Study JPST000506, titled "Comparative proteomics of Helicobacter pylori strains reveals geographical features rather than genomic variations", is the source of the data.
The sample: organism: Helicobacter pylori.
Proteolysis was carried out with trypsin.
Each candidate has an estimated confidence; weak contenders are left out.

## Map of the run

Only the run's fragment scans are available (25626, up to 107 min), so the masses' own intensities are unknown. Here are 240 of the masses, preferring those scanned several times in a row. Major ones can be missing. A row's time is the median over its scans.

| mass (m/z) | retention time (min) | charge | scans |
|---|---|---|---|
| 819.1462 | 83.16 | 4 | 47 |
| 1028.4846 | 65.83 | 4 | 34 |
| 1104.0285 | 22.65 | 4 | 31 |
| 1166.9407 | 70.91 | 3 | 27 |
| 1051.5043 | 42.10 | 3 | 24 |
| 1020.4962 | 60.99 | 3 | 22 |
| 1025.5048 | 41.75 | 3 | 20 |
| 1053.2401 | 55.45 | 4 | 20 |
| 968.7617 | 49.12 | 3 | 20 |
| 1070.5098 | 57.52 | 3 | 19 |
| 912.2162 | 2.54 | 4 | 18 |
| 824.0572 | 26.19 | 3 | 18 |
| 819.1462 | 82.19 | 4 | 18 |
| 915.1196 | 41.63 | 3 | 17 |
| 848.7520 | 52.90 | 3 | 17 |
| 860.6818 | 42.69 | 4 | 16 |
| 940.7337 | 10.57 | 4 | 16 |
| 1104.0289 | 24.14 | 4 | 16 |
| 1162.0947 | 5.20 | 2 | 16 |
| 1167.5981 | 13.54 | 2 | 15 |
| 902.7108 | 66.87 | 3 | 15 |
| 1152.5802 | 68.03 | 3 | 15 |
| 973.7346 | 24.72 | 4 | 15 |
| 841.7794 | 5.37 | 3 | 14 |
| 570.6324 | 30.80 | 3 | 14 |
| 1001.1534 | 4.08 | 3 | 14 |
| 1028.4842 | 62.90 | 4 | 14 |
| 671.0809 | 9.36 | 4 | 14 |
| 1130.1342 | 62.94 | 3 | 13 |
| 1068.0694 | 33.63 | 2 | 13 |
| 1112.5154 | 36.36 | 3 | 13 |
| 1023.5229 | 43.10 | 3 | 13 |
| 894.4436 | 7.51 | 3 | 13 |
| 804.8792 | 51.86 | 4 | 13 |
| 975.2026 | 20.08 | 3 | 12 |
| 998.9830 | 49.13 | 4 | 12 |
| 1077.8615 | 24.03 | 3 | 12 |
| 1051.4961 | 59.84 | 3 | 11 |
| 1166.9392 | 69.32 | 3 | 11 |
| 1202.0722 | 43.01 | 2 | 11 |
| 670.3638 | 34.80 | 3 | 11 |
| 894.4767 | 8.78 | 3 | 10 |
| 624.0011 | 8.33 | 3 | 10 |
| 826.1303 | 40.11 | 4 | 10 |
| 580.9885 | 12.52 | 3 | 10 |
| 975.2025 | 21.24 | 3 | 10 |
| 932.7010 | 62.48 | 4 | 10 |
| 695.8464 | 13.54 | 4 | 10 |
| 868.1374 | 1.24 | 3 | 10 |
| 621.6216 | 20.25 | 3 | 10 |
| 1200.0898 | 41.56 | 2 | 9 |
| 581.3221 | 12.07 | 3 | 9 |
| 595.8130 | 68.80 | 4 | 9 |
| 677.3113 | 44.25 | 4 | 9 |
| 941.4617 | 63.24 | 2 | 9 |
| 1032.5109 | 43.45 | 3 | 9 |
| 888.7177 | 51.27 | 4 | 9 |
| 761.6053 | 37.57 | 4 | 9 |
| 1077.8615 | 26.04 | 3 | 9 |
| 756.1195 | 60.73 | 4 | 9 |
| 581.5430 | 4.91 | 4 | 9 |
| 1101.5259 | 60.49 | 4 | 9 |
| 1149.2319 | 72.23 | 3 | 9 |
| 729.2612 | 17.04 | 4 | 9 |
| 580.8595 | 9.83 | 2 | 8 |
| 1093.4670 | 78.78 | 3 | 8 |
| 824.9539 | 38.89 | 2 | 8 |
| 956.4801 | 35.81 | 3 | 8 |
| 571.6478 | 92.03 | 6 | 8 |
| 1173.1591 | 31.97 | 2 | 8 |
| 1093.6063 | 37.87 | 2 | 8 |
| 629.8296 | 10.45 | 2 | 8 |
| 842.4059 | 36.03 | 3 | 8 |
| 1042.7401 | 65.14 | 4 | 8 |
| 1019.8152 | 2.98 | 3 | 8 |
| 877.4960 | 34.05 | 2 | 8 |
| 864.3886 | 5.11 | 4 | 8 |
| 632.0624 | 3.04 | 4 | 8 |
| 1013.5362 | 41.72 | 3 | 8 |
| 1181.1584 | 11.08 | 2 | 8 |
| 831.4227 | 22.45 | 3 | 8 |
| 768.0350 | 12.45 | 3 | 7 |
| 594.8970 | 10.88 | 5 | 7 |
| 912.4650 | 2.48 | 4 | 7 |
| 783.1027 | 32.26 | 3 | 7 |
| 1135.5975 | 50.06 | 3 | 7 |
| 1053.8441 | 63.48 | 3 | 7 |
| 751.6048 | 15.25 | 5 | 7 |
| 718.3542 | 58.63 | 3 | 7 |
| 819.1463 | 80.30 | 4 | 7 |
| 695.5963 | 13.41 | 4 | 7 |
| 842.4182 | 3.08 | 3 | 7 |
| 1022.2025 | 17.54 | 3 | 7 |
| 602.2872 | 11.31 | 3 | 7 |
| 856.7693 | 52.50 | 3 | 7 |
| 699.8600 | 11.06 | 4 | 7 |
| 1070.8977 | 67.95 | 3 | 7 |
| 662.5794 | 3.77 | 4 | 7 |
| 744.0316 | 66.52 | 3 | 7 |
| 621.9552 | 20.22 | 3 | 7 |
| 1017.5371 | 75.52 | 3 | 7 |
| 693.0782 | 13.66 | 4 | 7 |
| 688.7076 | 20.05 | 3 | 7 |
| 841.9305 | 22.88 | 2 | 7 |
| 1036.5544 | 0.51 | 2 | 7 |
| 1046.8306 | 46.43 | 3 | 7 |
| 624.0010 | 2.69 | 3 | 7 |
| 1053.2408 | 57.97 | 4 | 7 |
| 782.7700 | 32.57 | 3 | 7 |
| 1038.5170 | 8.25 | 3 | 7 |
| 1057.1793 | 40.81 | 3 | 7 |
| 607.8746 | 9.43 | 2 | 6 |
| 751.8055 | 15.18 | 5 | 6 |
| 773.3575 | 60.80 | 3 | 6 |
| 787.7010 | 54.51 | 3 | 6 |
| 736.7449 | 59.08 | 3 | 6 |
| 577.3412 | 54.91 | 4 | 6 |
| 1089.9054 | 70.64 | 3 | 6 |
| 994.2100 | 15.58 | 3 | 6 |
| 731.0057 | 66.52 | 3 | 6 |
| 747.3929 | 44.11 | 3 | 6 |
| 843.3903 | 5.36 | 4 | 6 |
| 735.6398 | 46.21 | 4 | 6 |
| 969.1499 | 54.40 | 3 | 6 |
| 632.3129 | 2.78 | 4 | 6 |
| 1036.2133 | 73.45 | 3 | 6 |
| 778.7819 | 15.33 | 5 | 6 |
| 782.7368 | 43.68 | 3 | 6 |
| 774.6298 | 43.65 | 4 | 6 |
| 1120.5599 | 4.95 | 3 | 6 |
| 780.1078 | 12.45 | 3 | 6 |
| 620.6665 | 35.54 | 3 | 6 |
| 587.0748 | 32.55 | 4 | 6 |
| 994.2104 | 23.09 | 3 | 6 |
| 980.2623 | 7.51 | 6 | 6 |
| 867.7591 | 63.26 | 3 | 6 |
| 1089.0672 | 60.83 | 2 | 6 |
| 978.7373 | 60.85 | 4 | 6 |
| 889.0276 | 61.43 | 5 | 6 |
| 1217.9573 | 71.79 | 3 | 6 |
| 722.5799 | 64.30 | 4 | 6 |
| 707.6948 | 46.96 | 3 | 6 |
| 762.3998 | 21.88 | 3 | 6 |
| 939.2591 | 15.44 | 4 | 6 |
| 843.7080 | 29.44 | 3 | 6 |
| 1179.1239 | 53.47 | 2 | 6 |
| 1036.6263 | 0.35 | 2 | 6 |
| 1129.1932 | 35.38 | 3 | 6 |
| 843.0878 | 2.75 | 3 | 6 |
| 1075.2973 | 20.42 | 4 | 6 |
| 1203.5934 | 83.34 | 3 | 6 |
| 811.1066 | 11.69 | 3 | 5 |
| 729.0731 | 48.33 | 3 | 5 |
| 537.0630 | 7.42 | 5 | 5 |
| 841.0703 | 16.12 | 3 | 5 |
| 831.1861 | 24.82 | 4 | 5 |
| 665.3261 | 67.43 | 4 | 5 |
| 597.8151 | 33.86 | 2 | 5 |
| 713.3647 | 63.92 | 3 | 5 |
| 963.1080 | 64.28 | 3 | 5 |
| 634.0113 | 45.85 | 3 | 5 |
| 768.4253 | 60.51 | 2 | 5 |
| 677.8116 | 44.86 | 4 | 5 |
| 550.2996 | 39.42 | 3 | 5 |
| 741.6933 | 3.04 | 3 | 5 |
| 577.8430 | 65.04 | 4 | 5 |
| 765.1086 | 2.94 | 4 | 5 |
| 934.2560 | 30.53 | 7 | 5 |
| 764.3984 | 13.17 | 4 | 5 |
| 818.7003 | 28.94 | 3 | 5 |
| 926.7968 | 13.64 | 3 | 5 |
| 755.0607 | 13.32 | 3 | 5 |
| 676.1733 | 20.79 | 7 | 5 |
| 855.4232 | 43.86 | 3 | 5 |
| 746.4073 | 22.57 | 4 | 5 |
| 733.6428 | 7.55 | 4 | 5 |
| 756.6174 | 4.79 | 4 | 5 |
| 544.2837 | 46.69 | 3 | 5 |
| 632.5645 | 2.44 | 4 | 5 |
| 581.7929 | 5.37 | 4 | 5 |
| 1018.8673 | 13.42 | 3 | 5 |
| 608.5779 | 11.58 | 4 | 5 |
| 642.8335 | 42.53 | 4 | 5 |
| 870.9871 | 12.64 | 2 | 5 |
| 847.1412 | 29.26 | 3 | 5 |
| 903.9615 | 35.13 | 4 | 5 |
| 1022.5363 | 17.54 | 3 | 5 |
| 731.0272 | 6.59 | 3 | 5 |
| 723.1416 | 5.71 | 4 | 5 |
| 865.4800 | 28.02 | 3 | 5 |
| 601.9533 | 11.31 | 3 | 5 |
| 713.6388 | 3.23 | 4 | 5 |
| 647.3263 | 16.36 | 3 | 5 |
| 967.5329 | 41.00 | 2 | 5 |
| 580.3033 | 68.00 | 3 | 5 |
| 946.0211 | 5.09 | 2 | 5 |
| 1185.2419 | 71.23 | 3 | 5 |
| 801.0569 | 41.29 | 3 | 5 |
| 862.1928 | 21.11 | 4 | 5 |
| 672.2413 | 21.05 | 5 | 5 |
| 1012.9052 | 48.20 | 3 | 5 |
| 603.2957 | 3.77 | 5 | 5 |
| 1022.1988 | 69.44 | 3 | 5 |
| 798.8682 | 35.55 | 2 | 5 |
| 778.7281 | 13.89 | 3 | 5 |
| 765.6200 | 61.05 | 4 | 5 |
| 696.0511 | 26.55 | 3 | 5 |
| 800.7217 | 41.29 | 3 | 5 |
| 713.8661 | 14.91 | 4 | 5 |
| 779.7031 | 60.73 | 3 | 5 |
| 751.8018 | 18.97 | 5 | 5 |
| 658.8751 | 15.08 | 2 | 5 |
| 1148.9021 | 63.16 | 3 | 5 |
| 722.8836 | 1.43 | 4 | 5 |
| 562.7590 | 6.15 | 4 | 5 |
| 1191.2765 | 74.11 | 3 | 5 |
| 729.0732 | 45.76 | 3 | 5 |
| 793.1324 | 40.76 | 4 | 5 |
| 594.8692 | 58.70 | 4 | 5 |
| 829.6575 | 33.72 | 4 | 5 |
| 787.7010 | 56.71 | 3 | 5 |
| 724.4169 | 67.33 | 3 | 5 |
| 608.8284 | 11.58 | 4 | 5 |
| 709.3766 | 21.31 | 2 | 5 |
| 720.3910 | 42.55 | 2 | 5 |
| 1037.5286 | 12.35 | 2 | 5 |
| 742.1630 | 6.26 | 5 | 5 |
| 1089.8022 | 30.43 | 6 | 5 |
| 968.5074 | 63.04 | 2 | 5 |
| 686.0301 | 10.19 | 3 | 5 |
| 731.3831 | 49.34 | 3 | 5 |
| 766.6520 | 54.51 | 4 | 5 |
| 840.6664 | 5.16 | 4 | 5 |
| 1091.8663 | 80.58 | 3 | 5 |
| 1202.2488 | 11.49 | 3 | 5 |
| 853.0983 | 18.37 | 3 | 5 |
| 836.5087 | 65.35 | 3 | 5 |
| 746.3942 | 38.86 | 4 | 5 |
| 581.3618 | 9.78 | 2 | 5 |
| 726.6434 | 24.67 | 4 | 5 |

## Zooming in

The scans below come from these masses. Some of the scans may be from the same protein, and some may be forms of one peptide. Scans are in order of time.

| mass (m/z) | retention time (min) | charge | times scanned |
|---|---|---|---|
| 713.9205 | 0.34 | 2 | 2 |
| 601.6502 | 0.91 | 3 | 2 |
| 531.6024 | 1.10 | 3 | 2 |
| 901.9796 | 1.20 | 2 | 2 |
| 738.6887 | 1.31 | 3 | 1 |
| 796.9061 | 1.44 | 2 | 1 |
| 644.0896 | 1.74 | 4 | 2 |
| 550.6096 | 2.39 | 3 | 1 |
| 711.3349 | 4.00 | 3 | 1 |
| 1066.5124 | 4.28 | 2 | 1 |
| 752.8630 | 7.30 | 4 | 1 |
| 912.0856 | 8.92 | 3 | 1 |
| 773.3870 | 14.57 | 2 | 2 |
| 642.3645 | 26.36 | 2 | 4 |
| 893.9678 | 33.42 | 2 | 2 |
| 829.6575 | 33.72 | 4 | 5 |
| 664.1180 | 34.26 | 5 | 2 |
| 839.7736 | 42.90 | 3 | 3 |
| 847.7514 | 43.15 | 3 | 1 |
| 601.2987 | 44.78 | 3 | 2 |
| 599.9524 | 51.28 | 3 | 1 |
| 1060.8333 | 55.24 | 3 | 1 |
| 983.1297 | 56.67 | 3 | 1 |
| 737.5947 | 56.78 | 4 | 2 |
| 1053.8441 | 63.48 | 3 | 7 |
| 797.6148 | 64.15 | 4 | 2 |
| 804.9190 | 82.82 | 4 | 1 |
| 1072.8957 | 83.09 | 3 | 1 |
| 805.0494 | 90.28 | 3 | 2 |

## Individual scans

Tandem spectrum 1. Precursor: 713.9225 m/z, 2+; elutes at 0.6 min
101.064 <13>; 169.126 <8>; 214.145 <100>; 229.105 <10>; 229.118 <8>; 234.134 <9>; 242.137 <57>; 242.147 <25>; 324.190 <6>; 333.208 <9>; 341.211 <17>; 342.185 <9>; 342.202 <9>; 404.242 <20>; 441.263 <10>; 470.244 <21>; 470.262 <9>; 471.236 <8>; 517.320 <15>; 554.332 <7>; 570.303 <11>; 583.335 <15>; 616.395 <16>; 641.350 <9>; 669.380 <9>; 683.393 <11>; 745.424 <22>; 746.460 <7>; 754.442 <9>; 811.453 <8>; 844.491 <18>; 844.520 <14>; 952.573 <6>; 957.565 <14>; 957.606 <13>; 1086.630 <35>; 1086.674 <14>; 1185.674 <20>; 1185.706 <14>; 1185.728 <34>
Peak annotations:
b2 242.147
int(LVE-H2O) 324.190
y3 333.208
b3 341.211
int(LVE) 342.202
y4 404.242
int(VELV) 441.263
b4 470.262
y5 517.320
b5 583.335
y6 616.395
y7 745.424
b7 811.453
y8 844.520
y9 957.606
y10 1086.630
y11 1185.706
First choice: (cam)-ALVELVEVLAVSK, probability 70%; alternatively other, probability 30%

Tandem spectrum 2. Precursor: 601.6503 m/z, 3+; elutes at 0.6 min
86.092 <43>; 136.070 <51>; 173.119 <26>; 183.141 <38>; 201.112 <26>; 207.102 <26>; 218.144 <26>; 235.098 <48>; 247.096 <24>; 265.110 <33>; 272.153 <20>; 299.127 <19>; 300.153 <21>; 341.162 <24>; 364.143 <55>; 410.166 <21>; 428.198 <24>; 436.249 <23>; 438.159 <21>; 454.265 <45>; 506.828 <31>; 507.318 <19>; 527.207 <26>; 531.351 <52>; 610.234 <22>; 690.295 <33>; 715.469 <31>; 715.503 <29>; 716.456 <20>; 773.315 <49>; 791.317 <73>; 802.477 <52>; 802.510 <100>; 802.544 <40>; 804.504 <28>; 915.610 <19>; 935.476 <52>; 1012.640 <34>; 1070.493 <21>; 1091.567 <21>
Peak annotations:
y10++ 506.828
b4 527.207
y5 531.351
y7 715.469
b6-H2O 773.315
b6 791.317
y8 802.510
y10 1012.640
b9-H2O 1070.493
First choice: YAEYYTPLSIASIIAK, probability 90%

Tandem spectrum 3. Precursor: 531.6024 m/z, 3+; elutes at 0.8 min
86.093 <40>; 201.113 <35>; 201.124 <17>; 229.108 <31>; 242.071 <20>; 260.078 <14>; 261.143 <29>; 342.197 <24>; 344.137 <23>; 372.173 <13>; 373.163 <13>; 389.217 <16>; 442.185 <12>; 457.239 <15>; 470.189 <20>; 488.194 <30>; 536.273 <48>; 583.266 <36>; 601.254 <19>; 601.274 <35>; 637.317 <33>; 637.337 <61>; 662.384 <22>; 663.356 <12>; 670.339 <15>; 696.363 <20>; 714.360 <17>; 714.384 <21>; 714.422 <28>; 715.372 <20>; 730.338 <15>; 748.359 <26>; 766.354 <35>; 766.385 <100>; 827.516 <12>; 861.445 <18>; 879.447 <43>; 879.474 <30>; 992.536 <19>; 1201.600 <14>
Peak annotations:
Imm-L/I 86.093
b3-H2O 242.071
int(IDL) 342.197
b4 373.163
y3 389.217
b5-H2O 470.189
b5 488.194
y4 536.273
b6-H2O 583.266
b6 601.274
y5 637.337
b7-H2O 696.363
b7 714.360
y6-H2O 748.359
y6 766.385
y7-H2O 861.445
y7 879.447
y8 992.536
First choice: GSDIDLILETFQNK, probability 99%

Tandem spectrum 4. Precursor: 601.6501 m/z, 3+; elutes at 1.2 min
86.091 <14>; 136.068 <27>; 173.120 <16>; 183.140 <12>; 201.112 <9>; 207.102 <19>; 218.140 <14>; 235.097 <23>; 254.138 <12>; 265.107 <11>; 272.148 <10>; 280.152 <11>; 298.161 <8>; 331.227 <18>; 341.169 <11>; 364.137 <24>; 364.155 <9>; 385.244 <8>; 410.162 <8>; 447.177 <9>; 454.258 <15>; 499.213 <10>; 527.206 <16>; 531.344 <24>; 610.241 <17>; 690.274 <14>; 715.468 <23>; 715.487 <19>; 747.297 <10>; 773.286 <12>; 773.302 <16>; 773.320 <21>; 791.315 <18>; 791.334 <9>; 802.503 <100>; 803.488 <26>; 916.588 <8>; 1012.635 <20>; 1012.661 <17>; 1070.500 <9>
The same precursor as scan 2. The peaks in common include that scan's b4, b6, y5, y7, y8 and y10.
Peak annotations:
b3 364.155
int(LSIA) 385.244
a4 499.213
b4 527.206
y5 531.344
b5 690.274
y7 715.468
b6-H2O 773.320
b6 791.334
y8 802.503
y10 1012.635
b9-H2O 1070.500
First choice: YAEYYTPLSIASIIAK, probability 90%

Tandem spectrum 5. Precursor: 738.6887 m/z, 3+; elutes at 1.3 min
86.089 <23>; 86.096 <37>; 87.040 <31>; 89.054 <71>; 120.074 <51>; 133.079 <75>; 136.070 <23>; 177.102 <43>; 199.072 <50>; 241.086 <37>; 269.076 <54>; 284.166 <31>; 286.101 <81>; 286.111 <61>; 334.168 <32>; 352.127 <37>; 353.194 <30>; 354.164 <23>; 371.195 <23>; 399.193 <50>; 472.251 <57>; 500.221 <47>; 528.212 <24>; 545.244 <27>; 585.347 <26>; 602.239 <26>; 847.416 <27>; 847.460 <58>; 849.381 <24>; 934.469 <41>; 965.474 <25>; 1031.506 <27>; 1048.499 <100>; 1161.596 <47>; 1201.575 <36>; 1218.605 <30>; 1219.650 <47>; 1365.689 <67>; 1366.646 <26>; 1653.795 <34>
Peak annotations:
Imm-L/I 86.096
y3-H2O++ 177.102
y2 284.166
b2 286.111
y3-H2O 353.194
y3 371.195
b3 399.193
y4 472.251
b4-NH3 545.244
y5 585.347
y7 847.416
b7 849.381
y8 934.469
y9 1048.499
y10 1161.596
y11-NH3 1201.575
y11 1218.605
y12 1365.689
First choice: (cam)-NNLYGMVFGLNSFDITSHK, probability 75%; alternatively other, probability 25%

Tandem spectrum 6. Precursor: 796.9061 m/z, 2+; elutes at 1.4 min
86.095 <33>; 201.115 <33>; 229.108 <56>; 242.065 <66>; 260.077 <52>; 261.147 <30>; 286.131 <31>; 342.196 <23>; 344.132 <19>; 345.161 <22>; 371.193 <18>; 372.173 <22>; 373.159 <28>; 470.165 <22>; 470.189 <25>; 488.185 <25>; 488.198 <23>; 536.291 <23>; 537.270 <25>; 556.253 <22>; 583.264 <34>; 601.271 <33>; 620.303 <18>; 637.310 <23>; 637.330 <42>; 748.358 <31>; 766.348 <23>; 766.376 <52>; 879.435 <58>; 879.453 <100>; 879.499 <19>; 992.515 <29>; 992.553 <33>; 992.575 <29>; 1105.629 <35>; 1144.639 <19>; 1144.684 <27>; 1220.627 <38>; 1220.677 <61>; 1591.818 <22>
Same neutral mass as scan 3, at another charge. Recurring here: scan 3's b5, b6, y5, y6, y7 and y8.
Peak annotations:
Imm-L/I 86.095
b5-H2O 470.189
b5 488.198
y4 536.291
b6-H2O 583.264
b6 601.271
y5-NH3 620.303
y5 637.330
y6-H2O 748.358
y6 766.376
y7 879.453
y8 992.553
y9 1105.629
First choice: GSDIDLILETFQNK, probability 90%

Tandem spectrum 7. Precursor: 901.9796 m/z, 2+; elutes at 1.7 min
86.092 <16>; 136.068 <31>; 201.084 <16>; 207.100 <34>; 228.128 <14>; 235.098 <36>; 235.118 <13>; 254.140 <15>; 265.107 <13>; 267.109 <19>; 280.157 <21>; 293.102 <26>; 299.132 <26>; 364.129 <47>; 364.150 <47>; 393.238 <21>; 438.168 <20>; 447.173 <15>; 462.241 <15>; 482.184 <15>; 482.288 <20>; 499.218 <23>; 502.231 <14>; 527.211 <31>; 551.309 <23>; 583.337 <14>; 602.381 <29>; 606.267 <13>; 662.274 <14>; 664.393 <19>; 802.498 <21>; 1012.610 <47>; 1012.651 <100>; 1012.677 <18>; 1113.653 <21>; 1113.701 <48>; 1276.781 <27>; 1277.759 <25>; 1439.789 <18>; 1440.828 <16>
The same neutral mass as scan 2, in a different charge state. The peaks in common include that scan's b4, y8 and y10.
Peak annotations:
b3 364.150
y8-NH3++ 393.238
a4 499.218
b4 527.211
y6 602.381
y8 802.498
y10 1012.651
y11 1113.701
y13 1439.789
First choice: YAEYYTPLSIASIIAK, probability 90%

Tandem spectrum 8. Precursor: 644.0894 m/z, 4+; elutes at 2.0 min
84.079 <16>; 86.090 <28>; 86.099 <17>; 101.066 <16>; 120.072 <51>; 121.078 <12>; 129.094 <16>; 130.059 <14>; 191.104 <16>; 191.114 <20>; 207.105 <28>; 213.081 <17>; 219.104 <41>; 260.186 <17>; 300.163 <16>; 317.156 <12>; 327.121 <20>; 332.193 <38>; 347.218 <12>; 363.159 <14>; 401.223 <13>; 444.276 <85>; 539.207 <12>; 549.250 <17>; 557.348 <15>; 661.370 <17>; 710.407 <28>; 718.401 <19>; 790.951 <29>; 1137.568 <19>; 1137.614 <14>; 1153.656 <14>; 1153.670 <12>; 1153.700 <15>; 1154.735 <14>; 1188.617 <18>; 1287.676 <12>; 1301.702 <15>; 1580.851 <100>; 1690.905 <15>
Peak annotations:
Imm-K-NH3 84.079
a2 191.114
b3 332.193
y4 444.276
y10 1153.670
y14 1580.851
First choice: AFILWSFQPDNTPLKEEIPSIK, probability 60%; alternatively other, probability 40%

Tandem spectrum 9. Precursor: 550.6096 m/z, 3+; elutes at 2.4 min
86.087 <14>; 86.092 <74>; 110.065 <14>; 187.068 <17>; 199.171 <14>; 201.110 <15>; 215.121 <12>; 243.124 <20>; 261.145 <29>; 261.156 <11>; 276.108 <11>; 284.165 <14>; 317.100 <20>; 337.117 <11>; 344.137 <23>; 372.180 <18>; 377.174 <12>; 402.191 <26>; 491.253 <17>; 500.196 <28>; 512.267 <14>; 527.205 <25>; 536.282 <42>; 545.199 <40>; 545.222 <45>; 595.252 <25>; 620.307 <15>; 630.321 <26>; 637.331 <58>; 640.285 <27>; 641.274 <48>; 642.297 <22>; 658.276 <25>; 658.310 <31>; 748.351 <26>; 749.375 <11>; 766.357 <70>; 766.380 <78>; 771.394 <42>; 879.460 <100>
Peak annotations:
y2 261.156
int(LETF) 491.253
b5-H2O 527.205
y4 536.282
b5 545.222
y5-NH3 620.307
y5 637.331
b6-H2O 640.285
b6 658.310
y6-H2O 748.351
y6 766.380
b7 771.394
y7 879.460
First choice: (cam)-GSDIDLILETFQNK, probability 45%; alternatively GSD(cam)IDLILETFQNK, probability 10%; alternatively GSDID(cam)LILETFQNK, probability 10%; alternatively other, probability 35%

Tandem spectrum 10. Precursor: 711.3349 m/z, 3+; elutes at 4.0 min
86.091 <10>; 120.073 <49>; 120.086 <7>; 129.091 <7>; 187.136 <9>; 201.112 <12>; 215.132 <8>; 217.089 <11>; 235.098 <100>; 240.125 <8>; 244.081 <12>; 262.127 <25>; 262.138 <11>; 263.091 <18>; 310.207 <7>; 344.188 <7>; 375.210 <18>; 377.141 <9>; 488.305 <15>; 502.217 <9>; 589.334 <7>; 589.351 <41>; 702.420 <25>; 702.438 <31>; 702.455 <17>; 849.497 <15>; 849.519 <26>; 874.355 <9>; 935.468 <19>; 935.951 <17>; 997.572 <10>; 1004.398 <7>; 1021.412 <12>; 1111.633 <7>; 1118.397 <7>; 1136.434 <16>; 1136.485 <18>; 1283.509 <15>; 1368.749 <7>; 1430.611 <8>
Peak annotations:
y2 262.138
b3 377.141
y4 488.305
int(EKED) 502.217
y5 589.351
y6 702.438
y7 849.519
b7-H2O 874.355
y15++ 935.468
b15++ 935.951
b8-NH3 1004.398
b8 1021.412
b9 1136.434
b10 1283.509
y11 1368.749
First choice: DFNEEEKEDFFITLIDK, probability 99%

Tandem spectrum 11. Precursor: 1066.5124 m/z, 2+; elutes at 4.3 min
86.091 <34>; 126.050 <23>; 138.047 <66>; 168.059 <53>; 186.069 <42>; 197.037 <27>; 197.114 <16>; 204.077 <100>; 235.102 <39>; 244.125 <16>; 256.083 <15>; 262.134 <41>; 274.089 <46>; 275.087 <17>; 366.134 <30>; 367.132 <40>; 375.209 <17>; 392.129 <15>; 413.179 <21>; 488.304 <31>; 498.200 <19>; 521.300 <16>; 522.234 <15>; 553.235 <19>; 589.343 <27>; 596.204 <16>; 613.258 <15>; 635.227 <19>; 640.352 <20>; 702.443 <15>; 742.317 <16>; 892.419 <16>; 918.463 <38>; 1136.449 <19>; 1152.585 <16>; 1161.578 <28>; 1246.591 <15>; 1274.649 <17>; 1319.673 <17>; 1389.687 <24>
The same neutral mass as scan 10, at another charge and at about the same time. The peaks in common include scan 10's b9, y4 and y6.
Peak annotations:
y2-H2O 244.125
y4 488.304
b5 635.227
y6 702.443
b9 1136.449
First choice: DFNEEEKEDFFITLIDK, probability 85%; alternatively other, probability 15%

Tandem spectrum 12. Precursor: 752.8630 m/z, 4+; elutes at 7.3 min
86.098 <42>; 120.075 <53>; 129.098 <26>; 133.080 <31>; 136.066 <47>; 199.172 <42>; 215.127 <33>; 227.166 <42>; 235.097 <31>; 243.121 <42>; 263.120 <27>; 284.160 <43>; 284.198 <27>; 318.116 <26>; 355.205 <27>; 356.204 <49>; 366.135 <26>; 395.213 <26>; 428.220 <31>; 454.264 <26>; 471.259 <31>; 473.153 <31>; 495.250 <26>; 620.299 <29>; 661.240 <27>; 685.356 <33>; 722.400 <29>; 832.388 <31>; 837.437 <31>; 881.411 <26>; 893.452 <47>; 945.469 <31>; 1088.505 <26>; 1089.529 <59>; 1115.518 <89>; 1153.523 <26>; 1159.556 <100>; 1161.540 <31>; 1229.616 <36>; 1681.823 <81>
Peak annotations:
Imm-L/I 86.098
y3 355.205
y6 685.356
y16-H2O++ 832.388
y11 1088.505
b10 1115.518
y12 1159.556
y16 1681.823
First choice: ILEVSTNENDLVLDFFAGSGTTC(cam)AVAHK, probability 60%; alternatively other, probability 40%

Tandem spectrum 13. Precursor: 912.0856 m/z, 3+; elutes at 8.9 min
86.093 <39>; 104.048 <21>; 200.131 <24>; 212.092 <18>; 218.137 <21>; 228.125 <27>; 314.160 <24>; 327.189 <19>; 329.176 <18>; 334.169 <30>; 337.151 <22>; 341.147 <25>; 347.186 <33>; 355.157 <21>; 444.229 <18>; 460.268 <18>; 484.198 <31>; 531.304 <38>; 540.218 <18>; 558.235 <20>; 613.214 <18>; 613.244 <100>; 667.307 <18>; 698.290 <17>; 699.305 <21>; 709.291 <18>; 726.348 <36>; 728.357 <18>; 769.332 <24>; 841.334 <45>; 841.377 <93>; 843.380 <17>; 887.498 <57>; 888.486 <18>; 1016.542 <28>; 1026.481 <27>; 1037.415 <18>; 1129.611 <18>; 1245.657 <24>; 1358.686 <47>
Peak annotations:
Imm-L/I 86.093
y3-H2O 329.176
y3 347.186
y4 460.268
y5 531.304
y8 887.498
y9 1016.542
y10 1129.611
First choice: (ac)-MTQEELDALMNDGDLENLEALEAK, probability 90%

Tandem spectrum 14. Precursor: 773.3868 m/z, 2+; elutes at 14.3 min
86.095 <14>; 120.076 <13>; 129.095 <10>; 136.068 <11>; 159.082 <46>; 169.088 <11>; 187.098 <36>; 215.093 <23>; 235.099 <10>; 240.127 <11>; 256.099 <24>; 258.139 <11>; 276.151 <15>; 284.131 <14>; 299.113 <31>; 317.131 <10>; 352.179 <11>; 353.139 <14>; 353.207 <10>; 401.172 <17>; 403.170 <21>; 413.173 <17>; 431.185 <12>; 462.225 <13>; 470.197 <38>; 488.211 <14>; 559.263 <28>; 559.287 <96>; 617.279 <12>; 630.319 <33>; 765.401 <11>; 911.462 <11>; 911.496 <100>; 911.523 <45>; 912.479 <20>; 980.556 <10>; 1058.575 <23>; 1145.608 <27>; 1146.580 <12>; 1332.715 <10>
Peak annotations:
Imm-L/I 86.095
y2 276.151
b4-H2O 470.197
b4 488.211
y4 559.287
b5-H2O 617.279
y5 630.319
y8 911.496
y9 1058.575
y10 1145.608
First choice: DVWSFPAIAPWEK, probability 99%

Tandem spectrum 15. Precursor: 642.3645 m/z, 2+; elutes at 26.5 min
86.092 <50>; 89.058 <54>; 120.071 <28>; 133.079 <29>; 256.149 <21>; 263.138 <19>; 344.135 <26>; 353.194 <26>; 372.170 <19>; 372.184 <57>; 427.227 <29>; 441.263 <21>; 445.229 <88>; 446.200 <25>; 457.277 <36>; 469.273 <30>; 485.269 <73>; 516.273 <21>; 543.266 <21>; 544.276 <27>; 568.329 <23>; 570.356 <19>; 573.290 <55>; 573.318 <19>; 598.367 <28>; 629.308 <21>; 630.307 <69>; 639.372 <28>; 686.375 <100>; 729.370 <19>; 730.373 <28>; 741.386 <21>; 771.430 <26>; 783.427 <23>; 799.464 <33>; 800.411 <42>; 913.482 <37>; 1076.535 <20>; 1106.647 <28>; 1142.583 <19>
Peak annotations:
b3 372.184
y5-H2O 427.227
y5 445.229
a4 457.277
b4 485.269
y6 516.273
a5 570.356
y7 573.290
b5 598.367
y8 686.375
y9 799.464
First choice: (pyro)-QLFLIIGAPGSGK, probability 90%

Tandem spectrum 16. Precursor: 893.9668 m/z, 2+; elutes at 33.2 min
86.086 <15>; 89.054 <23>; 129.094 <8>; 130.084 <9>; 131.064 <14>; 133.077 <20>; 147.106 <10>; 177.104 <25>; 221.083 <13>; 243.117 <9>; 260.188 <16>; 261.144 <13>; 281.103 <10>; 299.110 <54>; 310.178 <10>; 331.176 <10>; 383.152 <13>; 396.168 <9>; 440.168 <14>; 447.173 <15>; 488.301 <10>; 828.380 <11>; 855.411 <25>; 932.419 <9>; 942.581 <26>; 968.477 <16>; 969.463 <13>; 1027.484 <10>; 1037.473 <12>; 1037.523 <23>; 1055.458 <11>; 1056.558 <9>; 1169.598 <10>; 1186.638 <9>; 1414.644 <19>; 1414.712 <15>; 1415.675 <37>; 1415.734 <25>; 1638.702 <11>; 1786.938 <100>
Peak annotations:
y1-NH3 130.084
b3 331.176
y4 488.301
b7 855.411
b8 968.477
b9-H2O 1037.523
b12 1414.644
precursor 1786.938
First choice: SSRFETFISIMDILK, probability 90%

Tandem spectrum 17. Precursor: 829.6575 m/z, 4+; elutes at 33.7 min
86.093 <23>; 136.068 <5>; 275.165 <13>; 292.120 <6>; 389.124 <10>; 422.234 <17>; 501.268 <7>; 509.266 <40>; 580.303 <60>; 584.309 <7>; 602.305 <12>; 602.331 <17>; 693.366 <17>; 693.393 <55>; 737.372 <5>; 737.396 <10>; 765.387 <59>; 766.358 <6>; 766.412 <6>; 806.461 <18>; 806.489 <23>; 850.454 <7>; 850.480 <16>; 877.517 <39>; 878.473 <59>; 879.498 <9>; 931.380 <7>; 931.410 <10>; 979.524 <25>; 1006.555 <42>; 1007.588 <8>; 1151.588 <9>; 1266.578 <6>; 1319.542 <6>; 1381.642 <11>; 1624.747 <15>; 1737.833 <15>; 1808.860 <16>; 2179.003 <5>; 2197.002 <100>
Peak annotations:
Imm-L/I 86.093
y4 422.234
y5 509.266
y6 580.303
b6-H2O 584.309
b6 602.331
y7 693.393
a7 737.396
b7 765.387
y8 806.489
a8 850.480
y9 877.517
b8 878.473
b9 979.524
y10 1006.555
b11 1151.588
b12 1266.578
b13 1381.642
b15 1624.747
b16 1737.833
b17 1808.860
b21-H2O 2179.003
b21 2197.002
First choice: RVSSATYITGDDDKDLASADDIEALIASFGAK, probability 99%

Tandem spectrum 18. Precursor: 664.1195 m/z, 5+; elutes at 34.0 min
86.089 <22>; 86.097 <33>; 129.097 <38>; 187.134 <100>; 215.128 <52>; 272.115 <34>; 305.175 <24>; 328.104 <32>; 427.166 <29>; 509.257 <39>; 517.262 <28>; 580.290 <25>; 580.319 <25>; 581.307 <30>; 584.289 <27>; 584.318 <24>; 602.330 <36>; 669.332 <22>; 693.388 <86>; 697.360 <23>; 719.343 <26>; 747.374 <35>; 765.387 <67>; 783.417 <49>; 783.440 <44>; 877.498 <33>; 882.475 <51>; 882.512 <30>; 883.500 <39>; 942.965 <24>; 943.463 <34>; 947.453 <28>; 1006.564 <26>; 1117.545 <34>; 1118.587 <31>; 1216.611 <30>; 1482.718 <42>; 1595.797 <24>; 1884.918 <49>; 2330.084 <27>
Peak annotations:
Imm-L/I 86.097
y6 580.319
b6-H2O 584.318
b6 602.330
y7 693.388
b7-H2O 747.374
b7 765.387
y9 877.498
y10 1006.564
First choice: RVSSATYITGDDDKDLASADDIEALIASFGAK isolated at M+1, probability 60%; alternatively other, probability 40%

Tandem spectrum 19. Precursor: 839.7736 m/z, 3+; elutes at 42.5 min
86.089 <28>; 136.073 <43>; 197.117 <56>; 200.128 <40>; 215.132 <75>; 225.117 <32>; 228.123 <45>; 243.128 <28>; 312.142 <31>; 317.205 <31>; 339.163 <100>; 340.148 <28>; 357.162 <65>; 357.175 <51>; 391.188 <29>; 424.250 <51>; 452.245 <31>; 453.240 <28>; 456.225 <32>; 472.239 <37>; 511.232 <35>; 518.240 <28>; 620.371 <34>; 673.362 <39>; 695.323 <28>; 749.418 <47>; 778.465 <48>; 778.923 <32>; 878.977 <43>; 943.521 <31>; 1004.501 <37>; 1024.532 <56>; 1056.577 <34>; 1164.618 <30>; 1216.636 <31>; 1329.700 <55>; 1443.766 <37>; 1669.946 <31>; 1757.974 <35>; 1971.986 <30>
Peak annotations:
b3-H2O 339.163
b3-NH3 340.148
b3 357.175
b4-H2O 452.245
b4-NH3 453.240
y6 620.371
y7 749.418
y13++ 778.923
y15++ 878.977
y17++ 1024.532
y9 1056.577
y10 1216.636
y11 1329.700
y12 1443.766
First choice: EINLYQSLLNLC(cam)LH(cam)EGFVGIK, probability 70%; alternatively other, probability 30%

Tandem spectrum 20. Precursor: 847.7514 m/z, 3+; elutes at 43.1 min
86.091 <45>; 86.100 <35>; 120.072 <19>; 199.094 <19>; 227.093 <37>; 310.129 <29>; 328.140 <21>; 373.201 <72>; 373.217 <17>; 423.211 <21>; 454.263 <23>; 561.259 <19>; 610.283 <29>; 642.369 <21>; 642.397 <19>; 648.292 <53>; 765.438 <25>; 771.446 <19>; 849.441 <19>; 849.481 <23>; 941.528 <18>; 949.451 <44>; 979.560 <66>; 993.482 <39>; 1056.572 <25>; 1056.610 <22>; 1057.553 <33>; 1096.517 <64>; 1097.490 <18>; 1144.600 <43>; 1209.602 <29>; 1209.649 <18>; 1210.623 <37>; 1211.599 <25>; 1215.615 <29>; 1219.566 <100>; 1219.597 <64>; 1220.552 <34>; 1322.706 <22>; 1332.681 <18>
Peak annotations:
y3 373.201
y11++ 610.283
y6 648.292
b8 949.451
y9 993.482
b9 1096.517
b10 1209.602
y11 1219.566
b11 1322.706
First choice: KVLC(cam)DFDAFLLPETLMSGMPEK, probability 90%

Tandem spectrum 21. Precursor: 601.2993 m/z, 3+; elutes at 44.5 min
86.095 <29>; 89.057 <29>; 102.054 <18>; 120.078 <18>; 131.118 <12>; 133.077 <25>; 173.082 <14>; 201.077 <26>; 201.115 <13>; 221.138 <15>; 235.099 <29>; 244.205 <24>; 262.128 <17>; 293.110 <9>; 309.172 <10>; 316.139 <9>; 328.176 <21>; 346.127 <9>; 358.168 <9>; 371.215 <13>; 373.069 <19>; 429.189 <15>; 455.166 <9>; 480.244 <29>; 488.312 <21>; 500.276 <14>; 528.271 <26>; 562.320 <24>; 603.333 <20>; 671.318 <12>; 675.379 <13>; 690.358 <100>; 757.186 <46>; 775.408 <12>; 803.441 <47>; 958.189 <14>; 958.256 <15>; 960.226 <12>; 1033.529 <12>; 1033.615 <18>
Peak annotations:
Imm-L/I 86.095
Imm-E 102.054
y4 488.312
b5 528.271
y5 603.333
y6 690.358
y7 803.441
First choice: AEIDVLDNELSDLLDK, probability 90%

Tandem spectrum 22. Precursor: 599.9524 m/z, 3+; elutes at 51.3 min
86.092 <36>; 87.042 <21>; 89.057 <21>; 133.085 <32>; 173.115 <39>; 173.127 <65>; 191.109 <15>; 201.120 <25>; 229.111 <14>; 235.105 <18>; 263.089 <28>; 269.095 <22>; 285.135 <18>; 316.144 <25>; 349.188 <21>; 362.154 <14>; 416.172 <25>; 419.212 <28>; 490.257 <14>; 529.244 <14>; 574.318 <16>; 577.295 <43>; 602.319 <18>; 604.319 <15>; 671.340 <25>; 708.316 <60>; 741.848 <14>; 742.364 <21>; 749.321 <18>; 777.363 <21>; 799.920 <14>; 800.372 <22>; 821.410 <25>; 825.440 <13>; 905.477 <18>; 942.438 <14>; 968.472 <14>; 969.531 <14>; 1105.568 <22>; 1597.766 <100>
Peak annotations:
Imm-L/I 86.092
a2 173.127
b2 201.120
b3 316.144
int(MHF) 416.172
y5 490.257
y6 577.295
y7 708.316
y13++ 741.848
y8 821.410
y9 968.472
y14 1597.766
First choice: SLDFVMHFLMSASGQK, probability 90%

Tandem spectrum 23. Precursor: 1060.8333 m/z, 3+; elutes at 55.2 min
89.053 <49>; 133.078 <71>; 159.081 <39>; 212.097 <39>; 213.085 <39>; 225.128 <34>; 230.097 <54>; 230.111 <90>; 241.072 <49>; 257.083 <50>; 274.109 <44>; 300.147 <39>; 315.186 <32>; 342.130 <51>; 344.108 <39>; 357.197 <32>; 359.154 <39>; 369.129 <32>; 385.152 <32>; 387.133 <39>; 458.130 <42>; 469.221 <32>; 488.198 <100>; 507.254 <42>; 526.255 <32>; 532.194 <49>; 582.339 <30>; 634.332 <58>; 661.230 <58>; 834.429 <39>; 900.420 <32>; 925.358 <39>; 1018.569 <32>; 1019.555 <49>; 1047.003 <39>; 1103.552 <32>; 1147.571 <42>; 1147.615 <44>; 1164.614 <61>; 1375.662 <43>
Peak annotations:
b2-H2O 212.097
b2-NH3 213.085
b2 230.111
b3-NH3 342.130
b3 359.154
b4 488.198
y7 834.429
b8 900.420
y10 1147.571
First choice: TQEELDALM(ox)SGGDLENLEALEAETKEEAK isolated at M+1, probability 55%; alternatively TQEELDALM(ox)SGGDLEN(deam)LEALEAETKEEAK, probability 5%; alternatively other, probability 40%

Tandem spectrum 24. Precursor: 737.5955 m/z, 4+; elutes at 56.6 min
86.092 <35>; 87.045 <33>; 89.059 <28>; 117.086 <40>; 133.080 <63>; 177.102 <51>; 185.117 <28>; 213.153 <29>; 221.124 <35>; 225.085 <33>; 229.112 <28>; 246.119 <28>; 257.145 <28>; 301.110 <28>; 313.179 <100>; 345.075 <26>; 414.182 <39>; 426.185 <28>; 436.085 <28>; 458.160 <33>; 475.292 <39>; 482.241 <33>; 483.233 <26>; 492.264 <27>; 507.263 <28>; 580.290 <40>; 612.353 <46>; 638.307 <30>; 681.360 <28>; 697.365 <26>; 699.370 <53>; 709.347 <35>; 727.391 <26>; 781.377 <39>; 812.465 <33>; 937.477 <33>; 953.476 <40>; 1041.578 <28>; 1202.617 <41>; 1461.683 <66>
Peak annotations:
y4 475.292
y5 612.353
y6-H2O 681.360
y6 699.370
b7-NH3 709.347
y7 812.465
b9-NH3 937.477
y9 1041.578
y12 1461.683
First choice: IAQIGNEIDC(cam)C(cam)IVEMC(cam)QTLSHSLQK, probability 90%

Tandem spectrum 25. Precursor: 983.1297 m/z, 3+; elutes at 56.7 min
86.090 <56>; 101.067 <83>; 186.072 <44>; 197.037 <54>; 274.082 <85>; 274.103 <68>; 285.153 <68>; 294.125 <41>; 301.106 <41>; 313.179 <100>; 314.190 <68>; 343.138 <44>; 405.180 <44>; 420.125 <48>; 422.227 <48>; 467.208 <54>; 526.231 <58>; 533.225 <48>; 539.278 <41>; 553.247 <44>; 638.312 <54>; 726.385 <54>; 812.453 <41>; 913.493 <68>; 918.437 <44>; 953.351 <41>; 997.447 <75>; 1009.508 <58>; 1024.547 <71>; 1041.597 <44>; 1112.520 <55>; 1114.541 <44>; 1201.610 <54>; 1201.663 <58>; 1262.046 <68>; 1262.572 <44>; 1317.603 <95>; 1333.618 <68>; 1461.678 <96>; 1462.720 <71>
Peak annotations:
int(IGN) 285.153
b7 726.385
y7 812.453
y8 913.493
y16++ 997.447
y9-NH3 1024.547
b10 1114.541
y10 1201.610
y12 1461.678
First choice: IAQIGNEIDC(cam)C(cam)IVEMC(cam)QTLSHSLQK, probability 90%

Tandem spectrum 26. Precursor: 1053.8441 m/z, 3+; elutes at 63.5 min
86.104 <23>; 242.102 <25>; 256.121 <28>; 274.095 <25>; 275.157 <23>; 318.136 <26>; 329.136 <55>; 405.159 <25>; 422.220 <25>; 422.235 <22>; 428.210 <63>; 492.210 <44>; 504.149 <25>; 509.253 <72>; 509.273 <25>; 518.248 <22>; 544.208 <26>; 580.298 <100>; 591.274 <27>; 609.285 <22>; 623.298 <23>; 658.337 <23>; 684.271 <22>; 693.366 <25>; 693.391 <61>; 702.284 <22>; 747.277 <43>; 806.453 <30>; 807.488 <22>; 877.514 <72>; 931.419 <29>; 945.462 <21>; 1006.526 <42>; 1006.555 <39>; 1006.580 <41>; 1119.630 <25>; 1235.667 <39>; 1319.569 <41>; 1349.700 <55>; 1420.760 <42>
Compared with scan 17, the neutral mass is about 156.09 Da lighter. Recurring here: scan 17's y4, y5, y6, y7, y9 and y10. Moved by the same mass: that scan's b7 to 609.285 (b6 here).
Peak annotations:
y4 422.235
b5-H2O 428.210
y5 509.273
y6 580.298
b6-H2O 591.274
b6 609.285
y7 693.391
y9 877.514
y10 1006.555
y11 1119.630
y13 1349.700
First choice: VSSATYITGDDDKDLASADDIEALIASFGAK, probability 90%

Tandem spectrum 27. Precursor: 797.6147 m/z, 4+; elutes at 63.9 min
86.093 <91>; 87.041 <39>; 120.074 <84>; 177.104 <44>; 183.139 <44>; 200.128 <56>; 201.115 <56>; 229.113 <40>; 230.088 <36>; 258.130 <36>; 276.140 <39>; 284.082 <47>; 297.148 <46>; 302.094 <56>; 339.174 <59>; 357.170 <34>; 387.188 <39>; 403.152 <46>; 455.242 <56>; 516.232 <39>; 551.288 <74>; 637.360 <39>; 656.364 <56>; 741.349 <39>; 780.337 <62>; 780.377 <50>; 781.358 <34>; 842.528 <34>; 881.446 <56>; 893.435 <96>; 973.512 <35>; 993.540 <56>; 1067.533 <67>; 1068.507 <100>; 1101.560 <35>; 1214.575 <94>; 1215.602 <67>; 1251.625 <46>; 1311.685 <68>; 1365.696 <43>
Peak annotations:
Imm-L/I 86.093
y4++ 276.140
b3-H2O 284.082
b3 302.094
int(LEN) 357.170
y3-NH3 387.188
b9++ 516.232
y4 551.288
y6 780.337
y7 893.435
y10 1214.575
First choice: EGDFIDPKEQEESLENIFSSLNDFQEK, probability 60%; alternatively other, probability 40%

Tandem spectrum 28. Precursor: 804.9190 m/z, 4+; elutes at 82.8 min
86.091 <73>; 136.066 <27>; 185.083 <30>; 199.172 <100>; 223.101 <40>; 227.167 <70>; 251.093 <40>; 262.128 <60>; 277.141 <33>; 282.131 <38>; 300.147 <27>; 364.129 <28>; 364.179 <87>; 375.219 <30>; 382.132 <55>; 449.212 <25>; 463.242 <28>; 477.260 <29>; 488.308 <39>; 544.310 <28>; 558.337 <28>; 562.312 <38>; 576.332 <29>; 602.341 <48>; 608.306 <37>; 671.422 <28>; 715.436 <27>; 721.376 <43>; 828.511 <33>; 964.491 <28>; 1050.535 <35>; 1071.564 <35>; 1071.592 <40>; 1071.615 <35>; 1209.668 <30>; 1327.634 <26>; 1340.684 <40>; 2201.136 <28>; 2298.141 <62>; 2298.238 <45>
Peak annotations:
y3 375.219
y4 488.308
y5 602.341
b5 608.306
y6 715.436
y7 828.511
y17++ 964.491
y19++ 1050.535
y10 1071.615
y20 2201.136
y21 2298.141
First choice: LLMSYLVVPTTANFNNVMHGGELLNLLDK, probability 90%

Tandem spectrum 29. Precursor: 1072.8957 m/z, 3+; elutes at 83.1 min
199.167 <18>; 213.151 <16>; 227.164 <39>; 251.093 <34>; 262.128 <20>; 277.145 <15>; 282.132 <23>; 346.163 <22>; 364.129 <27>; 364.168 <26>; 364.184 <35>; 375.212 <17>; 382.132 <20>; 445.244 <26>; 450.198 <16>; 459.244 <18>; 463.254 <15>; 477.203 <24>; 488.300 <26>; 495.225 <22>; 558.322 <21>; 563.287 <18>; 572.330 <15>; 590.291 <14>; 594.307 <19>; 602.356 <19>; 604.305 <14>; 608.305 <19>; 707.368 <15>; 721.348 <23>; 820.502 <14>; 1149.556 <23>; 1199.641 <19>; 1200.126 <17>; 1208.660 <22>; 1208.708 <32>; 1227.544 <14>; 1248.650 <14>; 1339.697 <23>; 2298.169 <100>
Same neutral mass as scan 28, at another charge and at about the same time. The peaks in common include that scan's b5, y4, y5 and y21.
Peak annotations:
int(SYL) 364.184
b4 445.244
int(SYLV) 463.254
y4 488.300
int(LMSY) 495.225
b5-H2O 590.291
y5 602.356
b5 608.305
y11 1208.660
y23++ 1248.650
y12 1339.697
y21 2298.169
First choice: LLMSYLVVPTTANFNNVMHGGELLNLLDK, probability 90%

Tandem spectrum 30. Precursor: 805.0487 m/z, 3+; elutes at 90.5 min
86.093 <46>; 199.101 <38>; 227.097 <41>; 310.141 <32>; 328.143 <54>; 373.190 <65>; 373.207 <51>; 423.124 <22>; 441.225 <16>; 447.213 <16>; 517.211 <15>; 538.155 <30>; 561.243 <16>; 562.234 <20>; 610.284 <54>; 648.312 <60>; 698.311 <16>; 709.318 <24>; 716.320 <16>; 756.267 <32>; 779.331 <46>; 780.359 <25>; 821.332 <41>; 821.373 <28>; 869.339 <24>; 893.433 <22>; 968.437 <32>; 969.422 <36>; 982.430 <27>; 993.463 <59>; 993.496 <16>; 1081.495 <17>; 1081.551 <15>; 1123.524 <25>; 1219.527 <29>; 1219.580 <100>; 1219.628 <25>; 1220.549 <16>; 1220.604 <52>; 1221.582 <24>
Relative to scan 20, the neutral mass is about 128.11 Da lighter. Recurring here: that scan's y3, y9, y11 and y11++. Shifted by that mass: that scan's b10 to 1081.495 (b9 here).
Peak annotations:
b3 373.190
y3 373.207
int(C(cam)DFD) 538.155
y11++ 610.284
y6 648.312
y7 779.331
b8 968.437
y9 993.463
b9 1081.495
y11 1219.580
First choice: VLC(cam)DFDAFLLPETLMSGMPEK, probability 90%

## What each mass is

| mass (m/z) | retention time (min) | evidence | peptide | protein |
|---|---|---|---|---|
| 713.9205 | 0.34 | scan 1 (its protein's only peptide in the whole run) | (cam)-ALVELVEVLAVSK (uncertain) | rplU, if the peptide is right (rests on one peptide) |
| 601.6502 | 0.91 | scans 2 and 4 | YAEYYTPLSIASIIAK | a variant or close relative of site-specific DNA-methyltransferase (adenine-specific) (A0ABD7CBD6) |
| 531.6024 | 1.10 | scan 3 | GSDIDLILETFQNK | site-specific DNA-methyltransferase (adenine-specific) (A0ABD7CBD6) |
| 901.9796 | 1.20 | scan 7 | YAEYYTPLSIASIIAK | a variant or close relative of site-specific DNA-methyltransferase (adenine-specific) (A0ABD7CBD6) |
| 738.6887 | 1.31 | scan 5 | (cam)-NNLYGMVFGLNSFDITSHK (uncertain) | a variant or close relative of Hemolysin (A0A1Q2RUL0), if the peptide is right |
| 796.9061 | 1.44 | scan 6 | GSDIDLILETFQNK | site-specific DNA-methyltransferase (adenine-specific) (A0ABD7CBD6) |
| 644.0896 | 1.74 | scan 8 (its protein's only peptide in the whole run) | AFILWSFQPDNTPLKEEIPSIK (uncertain) | mqnC, if the peptide is right (rests on one peptide) |
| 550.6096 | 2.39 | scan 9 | (cam)-GSDIDLILETFQNK (only a guess) | site-specific DNA-methyltransferase (adenine-specific) (A0ABD7CBD6), if the peptide is right |
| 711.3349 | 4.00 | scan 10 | DFNEEEKEDFFITLIDK | site-specific DNA-methyltransferase (adenine-specific) (A0ABD7CBD6) |
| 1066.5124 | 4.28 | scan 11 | DFNEEEKEDFFITLIDK | site-specific DNA-methyltransferase (adenine-specific) (A0ABD7CBD6) |
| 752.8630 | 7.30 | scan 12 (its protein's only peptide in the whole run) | ILEVSTNENDLVLDFFAGSGTTC(cam)AVAHK (uncertain) | site-specific DNA-methyltransferase (adenine-specific) (A0A4Y4XGE4), if the peptide is right (rests on one peptide) |
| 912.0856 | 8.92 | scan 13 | (ac)-MTQEELDALMNDGDLENLEALEAK | a variant or close relative of Chemotaxis protein (A0AAE7PHN8) |
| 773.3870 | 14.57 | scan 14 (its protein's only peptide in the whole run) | DVWSFPAIAPWEK | Methyltransferase (A0A7G1HR05) (rests on one peptide) |
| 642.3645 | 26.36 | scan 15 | (pyro)-QLFLIIGAPGSGK | adk |
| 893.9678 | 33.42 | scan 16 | SSRFETFISIMDILK | exbD |
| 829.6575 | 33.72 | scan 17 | RVSSATYITGDDDKDLASADDIEALIASFGAK | Chemotaxis protein (A0AAE7PHN8) |
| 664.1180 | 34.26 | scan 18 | RVSSATYITGDDDKDLASADDIEALIASFGAK isolated at M+1 (uncertain) | Chemotaxis protein (A0AAE7PHN8), if the peptide is right |
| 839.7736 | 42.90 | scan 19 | EINLYQSLLNLC(cam)LH(cam)EGFVGIK (uncertain) | Hemolysin (A0A1Q2RUL0), if the peptide is right |
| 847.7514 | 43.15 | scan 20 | KVLC(cam)DFDAFLLPETLMSGMPEK | Uncharacterized protein (A0A7K1P129) |
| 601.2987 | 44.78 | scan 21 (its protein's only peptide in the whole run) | AEIDVLDNELSDLLDK | a variant or close relative of chorismate mutase (A0A086RSR3) (rests on one peptide) |
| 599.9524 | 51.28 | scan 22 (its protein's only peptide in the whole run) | SLDFVMHFLMSASGQK | Restriction endonuclease subunit S (A0AAE7ASQ3) (rests on one peptide) |
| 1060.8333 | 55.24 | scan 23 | TQEELDALM(ox)SGGDLENLEALEAETKEEAK isolated at M+1 (uncertain) | a variant or close relative of Chemotaxis protein (A0AAE7PHN8), if the peptide is right |
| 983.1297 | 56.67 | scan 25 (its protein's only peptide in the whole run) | IAQIGNEIDC(cam)C(cam)IVEMC(cam)QTLSHSLQK | mutS2 (rests on one peptide) |
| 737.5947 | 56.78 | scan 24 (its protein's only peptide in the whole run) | IAQIGNEIDC(cam)C(cam)IVEMC(cam)QTLSHSLQK | mutS2 (rests on one peptide) |
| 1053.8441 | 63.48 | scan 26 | VSSATYITGDDDKDLASADDIEALIASFGAK | Chemotaxis protein (A0AAE7PHN8) |
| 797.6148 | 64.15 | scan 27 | EGDFIDPKEQEESLENIFSSLNDFQEK (uncertain) | TonB C-terminal domain-containing protein (A0A438ZE24), if the peptide is right |
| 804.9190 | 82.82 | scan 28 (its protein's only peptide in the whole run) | LLMSYLVVPTTANFNNVMHGGELLNLLDK | vdlD (rests on one peptide) |
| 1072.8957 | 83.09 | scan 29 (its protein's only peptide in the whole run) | LLMSYLVVPTTANFNNVMHGGELLNLLDK | vdlD (rests on one peptide) |
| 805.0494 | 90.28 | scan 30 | VLC(cam)DFDAFLLPETLMSGMPEK | Uncharacterized protein (A0A7K1P129) |

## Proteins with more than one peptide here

- Scans 2, 3, 4, 6, 7, 10 and 11: 3 peptides of site-specific DNA-methyltransferase (adenine-specific) (HGK51_02230, A0ABD7CBD6) or of its close relatives. Scan 9 may belong here too.
- Scans 13, 17 and 26: 3 peptides of Chemotaxis protein (HG562_00790, A0AAE7PHN8) or of its close relatives. Scans 18 and 23 may belong here too.
- Scans 20 and 30: 2 peptides of Uncharacterized protein (F7218_05970, A0A7K1P129). These scans cover residues 69-90 of its 165 residues.